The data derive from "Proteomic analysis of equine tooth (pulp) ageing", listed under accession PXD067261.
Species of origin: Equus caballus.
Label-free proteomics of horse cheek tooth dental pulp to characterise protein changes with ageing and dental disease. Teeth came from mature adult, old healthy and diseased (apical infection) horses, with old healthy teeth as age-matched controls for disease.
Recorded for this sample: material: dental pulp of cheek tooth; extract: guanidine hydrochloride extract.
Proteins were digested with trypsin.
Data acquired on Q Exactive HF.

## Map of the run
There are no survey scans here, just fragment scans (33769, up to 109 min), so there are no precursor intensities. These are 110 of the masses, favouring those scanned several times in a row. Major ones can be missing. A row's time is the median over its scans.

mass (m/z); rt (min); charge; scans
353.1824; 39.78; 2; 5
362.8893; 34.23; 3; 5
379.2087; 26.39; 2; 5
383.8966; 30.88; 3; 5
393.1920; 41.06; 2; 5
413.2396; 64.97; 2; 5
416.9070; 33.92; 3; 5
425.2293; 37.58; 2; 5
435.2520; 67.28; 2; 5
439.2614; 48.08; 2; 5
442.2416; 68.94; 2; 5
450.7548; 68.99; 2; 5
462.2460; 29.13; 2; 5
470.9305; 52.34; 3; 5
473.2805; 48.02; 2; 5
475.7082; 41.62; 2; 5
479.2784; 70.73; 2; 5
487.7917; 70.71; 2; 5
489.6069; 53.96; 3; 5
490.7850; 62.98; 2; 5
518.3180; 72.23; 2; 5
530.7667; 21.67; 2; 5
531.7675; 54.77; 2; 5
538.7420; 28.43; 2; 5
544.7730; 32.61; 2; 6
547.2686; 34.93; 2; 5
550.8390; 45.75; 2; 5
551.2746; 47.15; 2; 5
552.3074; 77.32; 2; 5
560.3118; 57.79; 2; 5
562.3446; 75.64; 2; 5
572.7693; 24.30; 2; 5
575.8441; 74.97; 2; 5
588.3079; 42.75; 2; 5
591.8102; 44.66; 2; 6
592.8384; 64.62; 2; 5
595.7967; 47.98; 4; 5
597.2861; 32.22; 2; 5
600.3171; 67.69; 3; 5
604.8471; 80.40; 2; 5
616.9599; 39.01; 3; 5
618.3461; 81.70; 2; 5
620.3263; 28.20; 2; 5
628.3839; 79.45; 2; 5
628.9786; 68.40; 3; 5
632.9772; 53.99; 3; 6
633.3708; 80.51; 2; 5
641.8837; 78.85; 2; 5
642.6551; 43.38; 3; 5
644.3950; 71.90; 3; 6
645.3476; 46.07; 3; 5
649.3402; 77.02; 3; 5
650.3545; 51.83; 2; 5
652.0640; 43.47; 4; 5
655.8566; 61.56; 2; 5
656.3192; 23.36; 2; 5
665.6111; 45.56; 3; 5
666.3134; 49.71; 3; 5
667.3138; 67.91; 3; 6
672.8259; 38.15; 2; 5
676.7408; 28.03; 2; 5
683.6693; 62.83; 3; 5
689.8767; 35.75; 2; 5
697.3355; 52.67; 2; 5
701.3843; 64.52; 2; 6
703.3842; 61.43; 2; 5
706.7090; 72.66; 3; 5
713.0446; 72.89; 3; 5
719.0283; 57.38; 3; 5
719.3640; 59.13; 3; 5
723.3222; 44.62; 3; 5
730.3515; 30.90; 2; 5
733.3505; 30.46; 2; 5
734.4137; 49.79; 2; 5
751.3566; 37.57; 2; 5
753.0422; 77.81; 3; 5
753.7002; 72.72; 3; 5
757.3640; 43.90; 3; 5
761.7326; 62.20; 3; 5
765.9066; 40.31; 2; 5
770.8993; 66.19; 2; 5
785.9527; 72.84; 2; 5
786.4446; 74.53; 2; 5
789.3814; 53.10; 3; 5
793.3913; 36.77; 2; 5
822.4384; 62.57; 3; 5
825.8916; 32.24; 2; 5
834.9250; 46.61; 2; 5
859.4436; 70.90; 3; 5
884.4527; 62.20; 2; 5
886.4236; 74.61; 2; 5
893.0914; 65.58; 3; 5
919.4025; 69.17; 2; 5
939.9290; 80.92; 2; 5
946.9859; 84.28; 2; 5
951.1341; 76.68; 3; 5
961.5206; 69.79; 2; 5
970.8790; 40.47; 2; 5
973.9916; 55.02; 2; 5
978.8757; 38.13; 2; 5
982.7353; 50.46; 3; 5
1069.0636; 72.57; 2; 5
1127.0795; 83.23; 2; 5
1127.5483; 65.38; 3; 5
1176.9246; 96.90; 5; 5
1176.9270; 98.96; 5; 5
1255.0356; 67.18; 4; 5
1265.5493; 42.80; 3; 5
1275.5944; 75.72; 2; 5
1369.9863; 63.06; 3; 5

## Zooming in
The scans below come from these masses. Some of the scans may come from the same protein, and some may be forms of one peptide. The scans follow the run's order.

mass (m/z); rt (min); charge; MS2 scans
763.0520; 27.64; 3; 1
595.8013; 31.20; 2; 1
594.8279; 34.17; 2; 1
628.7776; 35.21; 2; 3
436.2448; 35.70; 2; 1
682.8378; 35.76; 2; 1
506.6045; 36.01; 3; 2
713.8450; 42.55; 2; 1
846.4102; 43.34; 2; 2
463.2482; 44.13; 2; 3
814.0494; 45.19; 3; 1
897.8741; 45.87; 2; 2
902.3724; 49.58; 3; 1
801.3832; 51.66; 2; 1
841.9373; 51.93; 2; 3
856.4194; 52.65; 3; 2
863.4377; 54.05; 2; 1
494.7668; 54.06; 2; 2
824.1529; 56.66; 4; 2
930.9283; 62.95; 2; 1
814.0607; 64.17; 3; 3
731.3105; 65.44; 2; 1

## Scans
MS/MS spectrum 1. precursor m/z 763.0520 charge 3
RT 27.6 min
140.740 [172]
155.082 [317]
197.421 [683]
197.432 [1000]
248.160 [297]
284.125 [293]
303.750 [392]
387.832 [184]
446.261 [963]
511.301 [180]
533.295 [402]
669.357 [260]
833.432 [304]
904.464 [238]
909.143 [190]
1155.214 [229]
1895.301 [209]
Proposed sequence: ATEVSKAPEAQEAAATQASPTTK
Chance of being right: 60%
Other possibilities: other [40%]
Source protein: MAGE family member D2 (MAGED2, A0A5F5PPX9), if the peptide is right
Explained peaks: 155.082 b2-H2O | 248.160 y2 | 284.125 b3-H2O | 446.261 y4 | 533.295 y5 | 669.357 b7-H2O | 833.432 y8 | 904.464 y9

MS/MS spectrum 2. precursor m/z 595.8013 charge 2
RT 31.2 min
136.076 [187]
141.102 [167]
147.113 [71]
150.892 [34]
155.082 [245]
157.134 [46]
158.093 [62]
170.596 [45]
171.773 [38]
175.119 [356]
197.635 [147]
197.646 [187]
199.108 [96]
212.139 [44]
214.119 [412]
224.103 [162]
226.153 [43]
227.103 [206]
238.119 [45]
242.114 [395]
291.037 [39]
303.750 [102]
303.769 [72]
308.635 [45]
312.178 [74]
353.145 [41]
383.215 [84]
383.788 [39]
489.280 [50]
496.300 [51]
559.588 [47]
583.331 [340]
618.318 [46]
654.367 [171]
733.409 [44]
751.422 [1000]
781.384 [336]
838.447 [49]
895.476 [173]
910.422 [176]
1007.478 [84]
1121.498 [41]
Proposed sequence: (pyro)-QSPGSPASLAHR
Chance of being right: 99%
Source protein: Basement membrane-specific heparan sulfate proteoglycan core protein (HSPG2, F7C0I7)
Explained peaks: 155.082 internal PG | 158.093 y1-NH3 | 175.119 y1 | 224.103 internal SPG-H2O | 242.114 internal SPG | 312.178 y2 | 353.145 b4 | 383.215 y3 | 496.300 y4 | 583.331 y5 | 654.367 y6 | 733.409 y7-H2O | 751.422 y7 | 838.447 y8 | 895.476 y9
Apparently also in the isolation window: LAPEYEAAATR (2+, m/z 596.31): 489.280 y5 | 618.318 y6 | 781.384 y7 | 910.422 y8 | 1007.478 y9

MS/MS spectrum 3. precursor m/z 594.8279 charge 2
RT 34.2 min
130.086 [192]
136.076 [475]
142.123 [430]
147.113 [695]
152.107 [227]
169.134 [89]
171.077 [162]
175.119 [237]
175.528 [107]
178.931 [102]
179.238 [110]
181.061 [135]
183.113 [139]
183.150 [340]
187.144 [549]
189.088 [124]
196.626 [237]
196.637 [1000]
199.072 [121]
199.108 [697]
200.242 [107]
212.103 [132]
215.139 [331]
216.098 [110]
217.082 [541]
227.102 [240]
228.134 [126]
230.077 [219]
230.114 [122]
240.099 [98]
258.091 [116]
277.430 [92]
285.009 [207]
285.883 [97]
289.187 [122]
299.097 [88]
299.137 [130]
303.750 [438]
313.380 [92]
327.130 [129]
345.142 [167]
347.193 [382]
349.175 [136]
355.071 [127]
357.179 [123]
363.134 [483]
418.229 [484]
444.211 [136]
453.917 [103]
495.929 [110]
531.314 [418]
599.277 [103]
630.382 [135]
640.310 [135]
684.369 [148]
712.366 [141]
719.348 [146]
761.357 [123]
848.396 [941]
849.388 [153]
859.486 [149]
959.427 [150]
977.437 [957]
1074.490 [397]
Proposed sequence: LTDTQVLAAEK
Chance of being right: 99%
Source protein: MAGE family member D2 (MAGED2, A0A5F5PPX9)
Explained peaks: 130.086 y1-NH3 | 147.113 y1 | 187.144 a2 | 215.139 b2 | 327.130 internal DTQ-H2O | 345.142 internal DTQ | 347.193 y3 | 418.229 y4 | 444.211 internal DTQV | 531.314 y5 | 630.382 y6 | 859.486 y8

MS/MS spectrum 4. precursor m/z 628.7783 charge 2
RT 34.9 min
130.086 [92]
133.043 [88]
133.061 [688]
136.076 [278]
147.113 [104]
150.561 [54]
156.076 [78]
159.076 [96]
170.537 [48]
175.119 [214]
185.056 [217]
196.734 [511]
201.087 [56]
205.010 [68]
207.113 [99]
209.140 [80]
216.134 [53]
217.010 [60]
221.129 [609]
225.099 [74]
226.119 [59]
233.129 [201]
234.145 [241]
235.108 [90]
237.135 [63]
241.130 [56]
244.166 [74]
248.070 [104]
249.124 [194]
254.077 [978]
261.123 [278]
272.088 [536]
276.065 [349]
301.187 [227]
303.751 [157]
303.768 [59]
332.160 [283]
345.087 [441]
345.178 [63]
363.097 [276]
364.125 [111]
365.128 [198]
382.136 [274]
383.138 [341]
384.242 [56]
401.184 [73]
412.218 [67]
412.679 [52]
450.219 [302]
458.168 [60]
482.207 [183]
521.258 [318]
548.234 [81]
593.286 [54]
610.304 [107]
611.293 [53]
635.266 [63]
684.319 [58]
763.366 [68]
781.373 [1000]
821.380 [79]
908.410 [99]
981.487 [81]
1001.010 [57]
Proposed sequence: DC(cam)SLPYASESK
Chance of being right: 99%
Source protein: Fibulin-1 (FBLN1, A0A5F5PHD4)
Explained peaks: 130.086 y1-NH3 | 133.043 imm(C(cam)) | 136.076 imm(Y) | 147.113 y1 | 216.134 y2-H2O | 234.145 y2 | 248.070 a2 | 276.065 b2 | 332.160 internal PYA | 345.087 b3-H2O | 345.178 y3-H2O | 363.097 b3 | 450.219 y4 | 458.168 b4-H2O | 521.258 y5 | 548.234 internal PYASE | 635.266 internal PYASES | 684.319 y6 | 763.366 y7-H2O | 781.373 y7 | 981.487 y9

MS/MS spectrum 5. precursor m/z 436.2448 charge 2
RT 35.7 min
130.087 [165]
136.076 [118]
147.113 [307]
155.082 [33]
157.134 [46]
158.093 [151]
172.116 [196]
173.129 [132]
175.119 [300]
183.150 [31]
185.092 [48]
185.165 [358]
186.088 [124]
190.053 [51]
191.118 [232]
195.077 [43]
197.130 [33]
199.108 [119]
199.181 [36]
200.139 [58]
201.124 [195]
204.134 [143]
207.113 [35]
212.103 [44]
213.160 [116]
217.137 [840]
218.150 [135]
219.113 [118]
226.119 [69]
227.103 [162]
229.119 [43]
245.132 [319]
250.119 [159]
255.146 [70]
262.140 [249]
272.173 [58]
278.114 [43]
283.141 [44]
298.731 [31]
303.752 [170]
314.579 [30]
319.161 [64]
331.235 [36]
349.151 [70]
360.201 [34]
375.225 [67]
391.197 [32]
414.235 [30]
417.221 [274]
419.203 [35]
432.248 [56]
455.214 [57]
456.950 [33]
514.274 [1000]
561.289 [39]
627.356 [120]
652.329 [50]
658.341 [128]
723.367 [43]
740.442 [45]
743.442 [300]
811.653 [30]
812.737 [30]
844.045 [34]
Proposed sequence: MLLPGGAGR
Chance of being right: 99%
Source protein: Olfactomedin like 1 (OLFML1, F6QLR9)
Explained peaks: 158.093 y1-NH3 | 175.119 y1 | 186.088 internal GGA | 212.103 internal PGG | 217.137 a2 | 245.132 b2 | 283.141 internal PGGA | 360.201 y4 | 417.221 y5 | 514.274 y6 | 627.356 y7 | 740.442 y8

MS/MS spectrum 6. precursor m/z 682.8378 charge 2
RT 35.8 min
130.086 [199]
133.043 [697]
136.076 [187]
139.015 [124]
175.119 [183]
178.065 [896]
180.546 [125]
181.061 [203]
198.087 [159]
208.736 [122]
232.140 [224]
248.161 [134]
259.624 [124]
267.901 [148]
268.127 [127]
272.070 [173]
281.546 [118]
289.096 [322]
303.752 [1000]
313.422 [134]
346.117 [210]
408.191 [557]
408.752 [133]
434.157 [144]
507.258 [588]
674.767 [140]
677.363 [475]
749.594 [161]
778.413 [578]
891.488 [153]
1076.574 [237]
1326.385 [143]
Proposed sequence: C(cam)QGQLTGIVC(cam)TK
Chance of being right: 99%
Source protein: Fibrillin-2 (FBN2, F6ZXJ2)
Explained peaks: 130.086 y1-NH3 | 133.043 a1 | 248.161 y2 | 272.070 b2-NH3 | 289.096 b2 | 346.117 b3 | 408.191 y3 | 507.258 y4 | 677.363 y6 | 778.413 y7 | 891.488 y8 | 1076.574 y10

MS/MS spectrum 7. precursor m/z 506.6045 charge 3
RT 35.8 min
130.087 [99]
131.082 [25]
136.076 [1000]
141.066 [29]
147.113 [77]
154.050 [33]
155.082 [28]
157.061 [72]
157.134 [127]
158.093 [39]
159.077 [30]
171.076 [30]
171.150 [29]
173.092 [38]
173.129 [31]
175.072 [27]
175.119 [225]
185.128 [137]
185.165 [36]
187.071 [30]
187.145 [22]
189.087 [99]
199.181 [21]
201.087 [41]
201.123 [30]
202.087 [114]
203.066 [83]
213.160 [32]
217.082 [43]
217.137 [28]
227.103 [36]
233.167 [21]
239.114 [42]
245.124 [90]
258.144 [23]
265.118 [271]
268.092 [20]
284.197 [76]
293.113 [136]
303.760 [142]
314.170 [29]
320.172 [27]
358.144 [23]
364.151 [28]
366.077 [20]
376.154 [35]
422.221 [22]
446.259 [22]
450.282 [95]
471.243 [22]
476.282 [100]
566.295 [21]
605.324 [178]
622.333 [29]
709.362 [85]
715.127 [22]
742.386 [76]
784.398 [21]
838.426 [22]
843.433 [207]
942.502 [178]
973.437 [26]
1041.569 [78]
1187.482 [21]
Proposed sequence: YEALVVTHESTIR
Chance of being right: 99%
Source protein: Fibrinogen gamma chain (FGG, F6W2Y1)
Explained peaks: 136.076 imm(Y) | 157.134 internal AL-CO | 158.093 y1-NH3 | 171.076 internal ST-H2O | 173.092 internal EA-CO | 173.129 internal VT-CO | 175.119 y1 | 185.128 internal AL | 185.165 internal LV-CO | 189.087 internal ST | 201.087 internal EA | 201.123 internal VT | 213.160 internal LV | 217.082 internal ES | 239.114 internal TH | 265.118 a2 | 284.197 internal ALV | 293.113 b2 | 314.170 internal EAL | 364.151 b3 | 422.221 y7++ | 476.282 y4 | 605.324 y5 | 742.386 y6 | 843.433 y7 | 942.502 y8 | 1041.569 y9

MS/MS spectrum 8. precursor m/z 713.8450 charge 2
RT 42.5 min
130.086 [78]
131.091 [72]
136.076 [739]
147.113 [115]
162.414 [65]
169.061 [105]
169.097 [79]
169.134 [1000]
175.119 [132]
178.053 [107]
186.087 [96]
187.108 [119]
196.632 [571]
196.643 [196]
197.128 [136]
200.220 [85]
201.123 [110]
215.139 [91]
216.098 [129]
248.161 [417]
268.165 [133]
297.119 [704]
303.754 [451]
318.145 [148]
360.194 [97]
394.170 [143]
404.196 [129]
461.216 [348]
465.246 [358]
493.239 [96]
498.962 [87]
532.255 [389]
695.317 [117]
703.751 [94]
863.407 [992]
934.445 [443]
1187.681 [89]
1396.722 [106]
Proposed sequence: (pyro)-QGQPVAPAYAGPC(cam)K
Chance of being right: 99%
Source protein: Inositol-3-phosphate synthase 1 (ISYNA1, H9H004)
Explained peaks: 130.086 y1-NH3 | 136.076 imm(Y) | 147.113 y1 | 169.061 b2 | 169.097 internal AP | 169.134 internal PV-CO | 186.087 internal GQ | 197.128 internal PV | 268.165 internal PVA | 297.119 b3 | 394.170 b4 | 404.196 y3 | 461.216 y4 | 465.246 a5 | 493.239 b5 | 532.255 y5 | 695.317 y6 | 863.407 y8 | 934.445 y9

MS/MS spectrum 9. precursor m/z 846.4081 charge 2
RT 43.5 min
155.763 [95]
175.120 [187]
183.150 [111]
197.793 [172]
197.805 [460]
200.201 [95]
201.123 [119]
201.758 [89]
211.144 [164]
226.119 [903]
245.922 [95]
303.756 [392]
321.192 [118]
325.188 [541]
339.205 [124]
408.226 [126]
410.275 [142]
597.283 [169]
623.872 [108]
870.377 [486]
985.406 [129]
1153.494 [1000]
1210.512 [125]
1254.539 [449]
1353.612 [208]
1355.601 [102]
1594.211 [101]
Proposed sequence: LPQVTPADSGEYVC(cam)R
Chance of being right: 99%
Source protein: Basement membrane-specific heparan sulfate proteoglycan core protein (HSPG2, F7C0I7)
Explained peaks: 175.120 y1 | 183.150 a2 | 201.123 internal VT | 211.144 b2 | 226.119 internal PQ | 321.192 b3-H2O | 325.188 internal PQV | 339.205 b3 | 597.283 y4 | 870.377 y7 | 985.406 y8 | 1153.494 y10 | 1254.539 y11 | 1353.612 y12

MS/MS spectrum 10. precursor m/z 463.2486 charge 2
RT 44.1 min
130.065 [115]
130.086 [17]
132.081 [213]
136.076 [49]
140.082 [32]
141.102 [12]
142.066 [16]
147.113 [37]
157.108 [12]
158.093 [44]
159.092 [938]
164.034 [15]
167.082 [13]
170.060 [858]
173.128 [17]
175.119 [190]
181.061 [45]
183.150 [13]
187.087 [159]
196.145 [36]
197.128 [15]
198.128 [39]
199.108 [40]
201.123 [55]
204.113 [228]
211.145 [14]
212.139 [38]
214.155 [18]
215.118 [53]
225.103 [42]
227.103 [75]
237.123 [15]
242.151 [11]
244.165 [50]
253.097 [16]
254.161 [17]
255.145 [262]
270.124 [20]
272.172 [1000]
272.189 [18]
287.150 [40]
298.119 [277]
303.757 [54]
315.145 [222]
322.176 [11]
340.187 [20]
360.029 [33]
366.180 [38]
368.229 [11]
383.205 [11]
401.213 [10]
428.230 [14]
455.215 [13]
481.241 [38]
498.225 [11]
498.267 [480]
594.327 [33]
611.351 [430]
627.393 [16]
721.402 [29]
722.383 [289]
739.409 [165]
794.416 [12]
Proposed sequence: GLAWPEPR
Chance of being right: 98%
Source protein: Rab-GAP TBC domain-containing protein (A0A3Q2GVB8)
Explained peaks: 157.108 y1-H2O | 158.093 y1-NH3 | 159.092 imm(W) | 175.119 y1 | 199.108 internal PE-CO | 214.155 a3 | 227.103 internal PE | 242.151 b3 | 254.161 y2-H2O | 255.145 y2-NH3 | 272.172 y2 | 383.205 y3-H2O | 401.213 y3 | 428.230 b4 | 481.241 y4-NH3 | 498.267 y4

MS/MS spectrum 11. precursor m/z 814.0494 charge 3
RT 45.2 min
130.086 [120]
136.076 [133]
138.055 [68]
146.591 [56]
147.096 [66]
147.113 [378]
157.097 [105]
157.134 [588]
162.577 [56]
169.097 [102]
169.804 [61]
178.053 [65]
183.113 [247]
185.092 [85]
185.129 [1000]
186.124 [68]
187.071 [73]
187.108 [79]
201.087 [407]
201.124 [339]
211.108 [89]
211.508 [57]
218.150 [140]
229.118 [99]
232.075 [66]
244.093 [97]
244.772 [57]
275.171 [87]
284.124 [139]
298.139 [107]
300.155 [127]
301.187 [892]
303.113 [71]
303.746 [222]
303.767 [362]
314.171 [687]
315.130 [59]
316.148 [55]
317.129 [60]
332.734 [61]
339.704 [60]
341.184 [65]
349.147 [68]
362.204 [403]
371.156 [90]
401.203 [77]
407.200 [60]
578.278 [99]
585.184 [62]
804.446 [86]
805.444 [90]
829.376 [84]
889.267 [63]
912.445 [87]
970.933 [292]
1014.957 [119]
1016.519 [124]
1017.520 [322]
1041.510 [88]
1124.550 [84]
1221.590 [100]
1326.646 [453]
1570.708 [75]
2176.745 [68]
Proposed sequence: LAEVSPADSGEYVC(cam)RVESESGAK
Chance of being right: 99%
Source protein: Basement membrane-specific heparan sulfate proteoglycan core protein (HSPG2, F7C0I7)
Explained peaks: 130.086 y1-NH3 | 136.076 imm(Y) | 147.113 y1 | 157.097 internal SP-CO | 157.134 a2 | 169.097 internal PA | 185.092 internal SP | 185.129 b2 | 187.071 internal AD | 187.108 internal VS | 201.087 internal AE | 201.124 y2-NH3 | 211.108 internal EV-H2O | 218.150 y2 | 229.118 internal EV | 275.171 y3 | 284.124 internal PAD | 298.139 internal EVS-H2O | 300.155 internal AEV | 314.171 b3 | 316.148 internal EVS | 362.204 y4 | 371.156 internal SPAD | 578.278 y6 | 829.376 y15++ | 970.933 y18++ | 1221.590 y11 | 1570.708 y14

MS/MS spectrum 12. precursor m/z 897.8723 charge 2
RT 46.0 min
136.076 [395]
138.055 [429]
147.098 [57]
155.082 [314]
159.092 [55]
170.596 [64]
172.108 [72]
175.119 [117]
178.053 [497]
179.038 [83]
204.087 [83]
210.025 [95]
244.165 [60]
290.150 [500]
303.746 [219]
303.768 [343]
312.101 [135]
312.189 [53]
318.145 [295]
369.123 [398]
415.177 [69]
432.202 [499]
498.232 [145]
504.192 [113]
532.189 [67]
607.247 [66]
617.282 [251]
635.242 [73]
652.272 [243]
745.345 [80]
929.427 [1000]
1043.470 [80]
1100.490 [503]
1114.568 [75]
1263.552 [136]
Proposed sequence: C(pyrocam)APGYYGNPSQGQPC(cam)R
Chance of being right: 70%
Other possibilities: other [30%]
Source protein: Basement membrane-specific heparan sulfate proteoglycan core protein (HSPG2, F7C0I7), if the peptide is right
Explained peaks: 136.076 imm(Y) | 155.082 internal PG | 175.119 y1 | 312.101 b3 | 318.145 internal PGY | 369.123 b4 | 415.177 y3-NH3 | 432.202 y3 | 498.232 internal PSQGQ | 504.192 a5 | 532.189 b5 | 617.282 y5 | 652.272 internal PGYYGN | 745.345 y6 | 929.427 y8 | 1043.470 y9 | 1100.490 y10 | 1263.552 y11

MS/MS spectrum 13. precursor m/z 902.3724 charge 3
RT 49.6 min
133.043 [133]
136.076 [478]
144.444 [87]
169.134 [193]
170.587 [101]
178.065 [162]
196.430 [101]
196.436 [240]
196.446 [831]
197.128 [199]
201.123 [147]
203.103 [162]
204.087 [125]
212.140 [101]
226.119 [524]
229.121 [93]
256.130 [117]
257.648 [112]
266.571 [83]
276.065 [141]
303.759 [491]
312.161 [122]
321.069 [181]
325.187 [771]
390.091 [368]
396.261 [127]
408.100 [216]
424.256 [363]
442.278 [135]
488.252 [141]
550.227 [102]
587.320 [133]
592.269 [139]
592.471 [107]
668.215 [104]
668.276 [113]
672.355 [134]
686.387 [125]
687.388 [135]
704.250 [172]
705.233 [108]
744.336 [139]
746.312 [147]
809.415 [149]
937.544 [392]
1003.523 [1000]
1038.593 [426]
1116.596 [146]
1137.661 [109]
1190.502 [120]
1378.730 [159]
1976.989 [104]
Proposed sequence: C(cam)C(cam)SINSPPLYC(cam)DSEIDAEM(ox)KNSP as its M+2 isotope
Chance of being right: 35%
Other possibilities: C(cam)C(cam)SINSPPLYC(cam)DSEIDAEM(ox)KN(deam)SP as its M+1 isotope [10%]; other [55%]
Source protein: Vitamin D-binding protein (GC, F6T0P6), if the peptide is right
Explained peaks (first sequence): 133.043 a1 | 136.076 imm(Y) | 203.103 y2 | 321.069 b2 | 390.091 b3-H2O | 408.100 b3 | 592.269 y5 | 704.250 b6-H2O | 705.233 b6-NH3

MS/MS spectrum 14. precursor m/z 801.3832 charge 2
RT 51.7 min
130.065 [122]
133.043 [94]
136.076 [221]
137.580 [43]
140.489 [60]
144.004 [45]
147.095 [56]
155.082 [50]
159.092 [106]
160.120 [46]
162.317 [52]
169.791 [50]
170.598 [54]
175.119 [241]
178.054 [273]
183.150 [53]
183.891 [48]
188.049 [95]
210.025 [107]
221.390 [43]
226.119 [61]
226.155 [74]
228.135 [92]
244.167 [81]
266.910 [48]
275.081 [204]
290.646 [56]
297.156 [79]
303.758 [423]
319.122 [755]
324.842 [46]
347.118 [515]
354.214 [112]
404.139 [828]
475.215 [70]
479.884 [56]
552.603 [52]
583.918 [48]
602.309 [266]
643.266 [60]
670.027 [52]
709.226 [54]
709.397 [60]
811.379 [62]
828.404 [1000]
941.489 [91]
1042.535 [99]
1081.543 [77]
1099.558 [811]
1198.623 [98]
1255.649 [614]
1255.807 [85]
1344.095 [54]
Proposed sequence: C(cam)WGVGTIPEAC(cam)PVR
Chance of being right: 99%
Source protein: Fibrillin-2 (FBN2, F6ZXJ2)
Explained peaks: 133.043 a1 | 159.092 imm(W) | 175.119 y1 | 319.122 a2 | 347.118 b2 | 354.214 y3-NH3 | 404.139 b3 | 602.309 y5 | 643.266 b6-H2O | 811.379 y7-NH3 | 828.404 y7 | 941.489 y8 | 1042.535 y9 | 1081.543 y10-H2O | 1099.558 y10 | 1198.623 y11 | 1255.649 y12

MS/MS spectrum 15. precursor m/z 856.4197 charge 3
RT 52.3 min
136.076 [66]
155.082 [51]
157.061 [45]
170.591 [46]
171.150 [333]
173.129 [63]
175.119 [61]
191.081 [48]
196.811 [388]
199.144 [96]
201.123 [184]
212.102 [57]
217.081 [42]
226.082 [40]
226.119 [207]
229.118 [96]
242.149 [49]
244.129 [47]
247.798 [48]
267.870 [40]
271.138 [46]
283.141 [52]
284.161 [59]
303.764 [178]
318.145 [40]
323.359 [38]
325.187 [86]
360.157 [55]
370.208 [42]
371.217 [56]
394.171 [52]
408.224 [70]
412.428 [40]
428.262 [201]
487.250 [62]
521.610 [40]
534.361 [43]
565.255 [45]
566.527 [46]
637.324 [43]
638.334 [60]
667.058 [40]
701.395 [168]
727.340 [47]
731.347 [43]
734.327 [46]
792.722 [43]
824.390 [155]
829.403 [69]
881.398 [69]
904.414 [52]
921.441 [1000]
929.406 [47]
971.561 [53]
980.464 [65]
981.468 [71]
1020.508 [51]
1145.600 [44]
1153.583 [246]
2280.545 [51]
Proposed sequence: VVGGSGPEQEASFTVTVPPSAGSSYR as its M+1 isotope
Chance of being right: 60%
Other possibilities: other [40%]
Source protein: Basement membrane-specific heparan sulfate proteoglycan core protein (HSPG2, F7C0I7), if the peptide is right
Explained peaks: 136.076 imm(Y) | 171.150 a2 | 175.119 y1 | 199.144 b2 | 727.340 y7 | 824.390 y8 | 904.414 y9-NH3 | 921.441 y9 | 1020.508 y10

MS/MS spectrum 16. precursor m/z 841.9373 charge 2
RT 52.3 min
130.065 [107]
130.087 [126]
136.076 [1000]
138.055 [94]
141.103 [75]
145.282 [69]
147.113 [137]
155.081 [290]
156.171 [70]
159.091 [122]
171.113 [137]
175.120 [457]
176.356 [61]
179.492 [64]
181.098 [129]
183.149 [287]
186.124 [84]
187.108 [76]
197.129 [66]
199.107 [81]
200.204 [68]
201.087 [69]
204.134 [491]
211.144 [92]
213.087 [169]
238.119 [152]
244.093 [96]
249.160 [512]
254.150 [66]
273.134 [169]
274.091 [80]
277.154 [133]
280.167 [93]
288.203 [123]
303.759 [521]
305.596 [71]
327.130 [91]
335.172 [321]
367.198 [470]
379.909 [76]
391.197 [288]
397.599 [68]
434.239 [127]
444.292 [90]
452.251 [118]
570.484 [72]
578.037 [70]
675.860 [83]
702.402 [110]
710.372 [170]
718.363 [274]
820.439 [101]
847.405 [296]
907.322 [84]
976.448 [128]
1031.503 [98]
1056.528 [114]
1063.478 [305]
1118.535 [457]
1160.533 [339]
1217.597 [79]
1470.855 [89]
Proposed sequence: LPGPTVSASYTLEYGK
Chance of being right: 99%
Source protein: Adenine phosphoribosyltransferase (APRT, F6RHD5)
Explained peaks: 130.087 y1-NH3 | 136.076 imm(Y) | 147.113 y1 | 183.149 a2 | 186.124 y2-H2O | 187.108 y2-NH3 | 204.134 y2 | 211.144 b2 | 367.198 y3 | 452.251 internal PGPTV | 710.372 y6 | 1031.503 y9 | 1056.528 b11-H2O | 1118.535 y10 | 1217.597 y11

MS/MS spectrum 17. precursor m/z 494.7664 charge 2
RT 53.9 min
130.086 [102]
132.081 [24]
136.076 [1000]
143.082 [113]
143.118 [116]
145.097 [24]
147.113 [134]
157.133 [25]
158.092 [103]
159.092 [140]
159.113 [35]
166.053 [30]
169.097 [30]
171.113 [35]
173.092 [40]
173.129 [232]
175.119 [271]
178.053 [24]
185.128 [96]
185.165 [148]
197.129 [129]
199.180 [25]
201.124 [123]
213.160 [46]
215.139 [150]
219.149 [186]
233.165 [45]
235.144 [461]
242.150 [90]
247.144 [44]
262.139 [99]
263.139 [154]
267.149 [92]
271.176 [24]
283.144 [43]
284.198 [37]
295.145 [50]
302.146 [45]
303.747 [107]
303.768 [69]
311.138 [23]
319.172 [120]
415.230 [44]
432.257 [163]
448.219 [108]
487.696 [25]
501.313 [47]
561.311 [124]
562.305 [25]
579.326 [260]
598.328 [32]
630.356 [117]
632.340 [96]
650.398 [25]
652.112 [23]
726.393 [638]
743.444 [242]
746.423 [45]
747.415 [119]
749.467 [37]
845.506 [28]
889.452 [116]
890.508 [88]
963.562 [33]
Proposed sequence: VYFFIGSR
Chance of being right: 99%
Source protein: Olfactomedin like 1 (OLFML1, F6QLR9)
Explained peaks: 136.076 imm(Y) | 143.118 internal IG-CO | 158.092 y1-NH3 | 171.113 internal IG | 175.119 y1 | 235.144 a2 | 263.139 b2 | 267.149 internal FF-CO | 283.144 internal YF-CO | 295.145 internal FF | 302.146 y3-NH3 | 311.138 internal YF | 319.172 y3 | 415.230 y4-NH3 | 432.257 y4 | 561.311 y5-H2O | 579.326 y5 | 726.393 y6 | 889.452 y7

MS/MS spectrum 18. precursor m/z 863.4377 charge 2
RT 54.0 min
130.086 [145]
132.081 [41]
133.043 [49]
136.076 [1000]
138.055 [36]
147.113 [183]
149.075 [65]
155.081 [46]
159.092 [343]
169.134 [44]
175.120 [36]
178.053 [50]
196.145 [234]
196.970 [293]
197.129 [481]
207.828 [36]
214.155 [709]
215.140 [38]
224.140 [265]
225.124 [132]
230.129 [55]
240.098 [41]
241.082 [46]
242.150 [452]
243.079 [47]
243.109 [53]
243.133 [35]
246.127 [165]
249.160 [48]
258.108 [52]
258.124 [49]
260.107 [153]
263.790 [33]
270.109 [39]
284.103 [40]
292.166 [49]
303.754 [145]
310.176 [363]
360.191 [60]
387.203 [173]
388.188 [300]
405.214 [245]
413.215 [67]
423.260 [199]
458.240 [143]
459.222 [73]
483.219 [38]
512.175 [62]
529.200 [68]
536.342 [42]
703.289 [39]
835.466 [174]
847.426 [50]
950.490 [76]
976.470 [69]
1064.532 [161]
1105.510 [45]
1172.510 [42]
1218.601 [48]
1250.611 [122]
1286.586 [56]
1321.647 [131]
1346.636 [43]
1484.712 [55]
Proposed sequence: QLYAWNDGNQIIYK
Chance of being right: 99%
Source protein: Olfactomedin like 1 (OLFML1, F6QLR9)
Explained peaks: 130.086 y1-NH3 | 136.076 imm(Y) | 147.113 y1 | 159.092 imm(W) | 214.155 a2 | 224.140 b2-H2O | 225.124 b2-NH3 | 230.129 internal AW-CO | 242.150 b2 | 243.109 internal NQ | 258.124 internal AW | 292.166 y2-H2O | 310.176 y2 | 387.203 b3-H2O | 388.188 b3-NH3 | 405.214 b3 | 413.215 internal GNQI | 423.260 y3 | 458.240 b4-H2O | 459.222 b4-NH3 | 536.342 y4 | 835.466 y7 | 950.490 y8 | 1064.532 y9 | 1172.510 b10-H2O | 1250.611 y10 | 1286.586 b11-NH3 | 1321.647 y11 | 1484.712 y12

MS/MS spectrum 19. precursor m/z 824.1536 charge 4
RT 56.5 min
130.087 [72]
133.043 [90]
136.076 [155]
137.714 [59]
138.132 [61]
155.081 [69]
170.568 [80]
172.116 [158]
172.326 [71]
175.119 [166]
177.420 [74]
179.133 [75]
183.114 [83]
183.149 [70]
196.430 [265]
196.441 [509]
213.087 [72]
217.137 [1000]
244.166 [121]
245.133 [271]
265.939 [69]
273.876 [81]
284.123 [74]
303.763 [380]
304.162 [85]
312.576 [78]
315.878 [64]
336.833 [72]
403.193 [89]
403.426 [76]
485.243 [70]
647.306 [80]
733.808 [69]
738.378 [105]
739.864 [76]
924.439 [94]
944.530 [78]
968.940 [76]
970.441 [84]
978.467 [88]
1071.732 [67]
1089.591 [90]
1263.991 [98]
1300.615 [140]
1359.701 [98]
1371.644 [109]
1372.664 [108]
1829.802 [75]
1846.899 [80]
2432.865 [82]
Proposed sequence: not identified

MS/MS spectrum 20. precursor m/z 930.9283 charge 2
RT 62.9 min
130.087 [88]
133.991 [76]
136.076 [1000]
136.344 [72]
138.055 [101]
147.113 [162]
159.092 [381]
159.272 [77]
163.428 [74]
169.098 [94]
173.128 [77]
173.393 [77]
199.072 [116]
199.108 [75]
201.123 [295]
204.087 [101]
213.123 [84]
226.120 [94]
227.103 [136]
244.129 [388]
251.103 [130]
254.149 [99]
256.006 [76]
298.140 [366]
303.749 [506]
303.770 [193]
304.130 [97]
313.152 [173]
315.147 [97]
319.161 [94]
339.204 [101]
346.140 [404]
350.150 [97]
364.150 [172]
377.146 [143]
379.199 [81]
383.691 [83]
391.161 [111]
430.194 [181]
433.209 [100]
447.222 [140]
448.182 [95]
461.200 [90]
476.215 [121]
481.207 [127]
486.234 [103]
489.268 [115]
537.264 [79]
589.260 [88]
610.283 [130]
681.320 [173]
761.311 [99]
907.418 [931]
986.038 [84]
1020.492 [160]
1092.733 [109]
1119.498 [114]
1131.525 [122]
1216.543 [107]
Proposed sequence: ESFYWQLPEAYQGDK
Chance of being right: 99%
Source protein: Basement membrane-specific heparan sulfate proteoglycan core protein (HSPG2, F7C0I7)
Explained peaks: 130.087 y1-NH3 | 136.076 imm(Y) | 147.113 y1 | 159.092 imm(W) | 199.072 b2-H2O | 199.108 internal PE-CO | 227.103 internal PE | 244.129 y2-H2O | 298.140 internal PEA | 315.147 internal WQ | 319.161 y3 | 339.204 internal QLP | 346.140 b3-H2O | 350.150 internal YW | 364.150 b3 | 430.194 y4-NH3 | 447.222 y4 | 461.200 internal PEAY | 589.260 internal PEAYQ | 610.283 y5 | 681.320 y6 | 907.418 y8 | 1020.492 y9 | 1131.525 y10-NH3

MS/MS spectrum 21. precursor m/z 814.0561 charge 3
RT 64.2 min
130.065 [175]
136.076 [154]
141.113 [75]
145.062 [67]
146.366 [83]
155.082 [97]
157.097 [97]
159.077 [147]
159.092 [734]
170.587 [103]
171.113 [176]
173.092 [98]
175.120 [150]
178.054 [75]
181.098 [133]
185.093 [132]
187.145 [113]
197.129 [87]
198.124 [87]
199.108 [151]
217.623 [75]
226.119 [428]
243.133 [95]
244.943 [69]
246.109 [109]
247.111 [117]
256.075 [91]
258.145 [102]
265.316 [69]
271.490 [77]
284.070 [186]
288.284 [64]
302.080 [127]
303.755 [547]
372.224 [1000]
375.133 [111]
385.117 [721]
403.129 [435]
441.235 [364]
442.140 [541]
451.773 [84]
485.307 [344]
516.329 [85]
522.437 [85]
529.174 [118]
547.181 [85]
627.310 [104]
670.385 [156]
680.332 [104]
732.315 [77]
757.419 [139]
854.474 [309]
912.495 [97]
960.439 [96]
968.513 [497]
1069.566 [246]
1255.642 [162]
Proposed sequence: C(pyrocam)SATGSPTPTLEWTGGPSGQLPQK
Chance of being right: 40%
Other possibilities: other [60%]
Source protein: Basement membrane-specific heparan sulfate proteoglycan core protein (HSPG2, F7C0I7), if the peptide is right
Explained peaks: 145.062 internal GS | 155.082 internal GP | 157.097 internal SP-CO | 159.077 internal SA | 159.092 imm(W) | 171.113 internal PT-CO | 173.092 internal AT | 181.098 internal PT-H2O | 185.093 internal SP | 198.124 internal PQ-CO | 199.108 internal PT | 226.119 internal PQ | 243.133 internal LE | 246.109 internal TGS | 258.145 y2-NH3 | 284.070 b3-H2O | 302.080 b3 | 372.224 y3 | 375.133 a4 | 385.117 b4-H2O | 403.129 b4 | 441.235 internal PTLE | 442.140 b5-H2O | 485.307 y4 | 529.174 b6-H2O | 547.181 b6 | 627.310 internal PTLEW | 670.385 y6 | 757.419 y7 | 854.474 y8 | 968.513 y10 | 1069.566 y11 | 1255.642 y12

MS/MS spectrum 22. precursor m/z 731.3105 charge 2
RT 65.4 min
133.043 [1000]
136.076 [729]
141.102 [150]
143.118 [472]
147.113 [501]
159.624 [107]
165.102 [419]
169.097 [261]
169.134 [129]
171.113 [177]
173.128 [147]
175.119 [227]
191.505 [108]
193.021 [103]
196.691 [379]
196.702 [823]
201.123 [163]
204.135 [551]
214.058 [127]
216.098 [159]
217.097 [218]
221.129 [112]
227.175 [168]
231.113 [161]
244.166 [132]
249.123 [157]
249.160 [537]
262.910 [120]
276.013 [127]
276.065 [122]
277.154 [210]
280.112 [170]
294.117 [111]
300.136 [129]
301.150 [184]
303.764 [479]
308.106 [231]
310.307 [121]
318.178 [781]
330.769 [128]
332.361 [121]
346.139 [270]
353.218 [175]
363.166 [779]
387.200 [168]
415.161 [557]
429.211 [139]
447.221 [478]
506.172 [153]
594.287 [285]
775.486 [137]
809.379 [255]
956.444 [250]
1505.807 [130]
Proposed sequence: (pyro)-QSFC(cam)FTNFENGK
Chance of being right: 99%
Source protein: Fibrillin-2 (FBN2, F6ZXJ2)
Explained peaks: 133.043 imm(C(cam)) | 147.113 y1 | 204.135 y2 | 301.150 y3-NH3 | 318.178 y3 | 346.139 b3 | 363.166 internal FTN | 429.211 y4-H2O | 447.221 y4 | 506.172 b4 | 594.287 y5 | 809.379 y7 | 956.444 y8

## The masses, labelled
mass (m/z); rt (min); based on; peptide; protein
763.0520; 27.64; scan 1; ATEVSKAPEAQEAAATQASPTTK (uncertain); MAGED2, if the peptide is right
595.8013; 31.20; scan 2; (pyro)-QSPGSPASLAHR; HSPG2
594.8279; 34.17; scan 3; LTDTQVLAAEK; MAGED2
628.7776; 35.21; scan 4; DC(cam)SLPYASESK; FBLN1
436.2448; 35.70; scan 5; MLLPGGAGR; OLFML1
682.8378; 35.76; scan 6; C(cam)QGQLTGIVC(cam)TK; FBN2
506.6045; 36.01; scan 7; YEALVVTHESTIR; FGG
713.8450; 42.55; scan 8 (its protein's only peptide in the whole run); (pyro)-QGQPVAPAYAGPC(cam)K; ISYNA1 (rests on one peptide)
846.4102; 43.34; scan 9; LPQVTPADSGEYVC(cam)R; HSPG2
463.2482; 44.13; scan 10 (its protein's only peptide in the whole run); GLAWPEPR; Rab-GAP TBC domain-containing protein (A0A3Q2GVB8) (rests on one peptide)
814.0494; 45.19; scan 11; LAEVSPADSGEYVC(cam)RVESESGAK; HSPG2
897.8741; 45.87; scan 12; C(pyrocam)APGYYGNPSQGQPC(cam)R (uncertain); HSPG2, if the peptide is right
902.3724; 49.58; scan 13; C(cam)C(cam)SINSPPLYC(cam)DSEIDAEM(ox)KNSP as its M+2 isotope (only a guess); Vitamin D-binding protein (F6T0P6), if the peptide is right
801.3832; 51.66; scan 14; C(cam)WGVGTIPEAC(cam)PVR; FBN2
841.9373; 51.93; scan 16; LPGPTVSASYTLEYGK; APRT
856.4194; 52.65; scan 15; VVGGSGPEQEASFTVTVPPSAGSSYR as its M+1 isotope (uncertain); HSPG2, if the peptide is right
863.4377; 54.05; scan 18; QLYAWNDGNQIIYK; OLFML1
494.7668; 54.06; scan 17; VYFFIGSR; OLFML1
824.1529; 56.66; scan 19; no label; -
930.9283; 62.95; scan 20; ESFYWQLPEAYQGDK; HSPG2
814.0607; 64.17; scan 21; C(pyrocam)SATGSPTPTLEWTGGPSGQLPQK (only a guess); HSPG2, if the peptide is right
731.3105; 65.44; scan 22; (pyro)-QSFC(cam)FTNFENGK; FBN2

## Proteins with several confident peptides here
- Scans 2, 9, 11 and 20: 4 peptides of Basement membrane-specific heparan sulfate proteoglycan core protein (HSPG2, F7C0I7). These scans cover residues 1393-1407, 2104-2126, 2503-2517 and 3720-3731 of its 4423 residues. Scans 12, 15 and 21 may belong here too.
- Scans 5, 17 and 18: 3 peptides of Olfactomedin like 1 (OLFML1, F6QLR9). These scans cover residues 188-195, 263-271 and 392-405 of its 415 residues.
- Scans 6, 14 and 22: 3 peptides of Fibrillin-2 (FBN2, F6ZXJ2). These scans cover residues 225-236, 395-408 and 2101-2112 of its 2912 residues.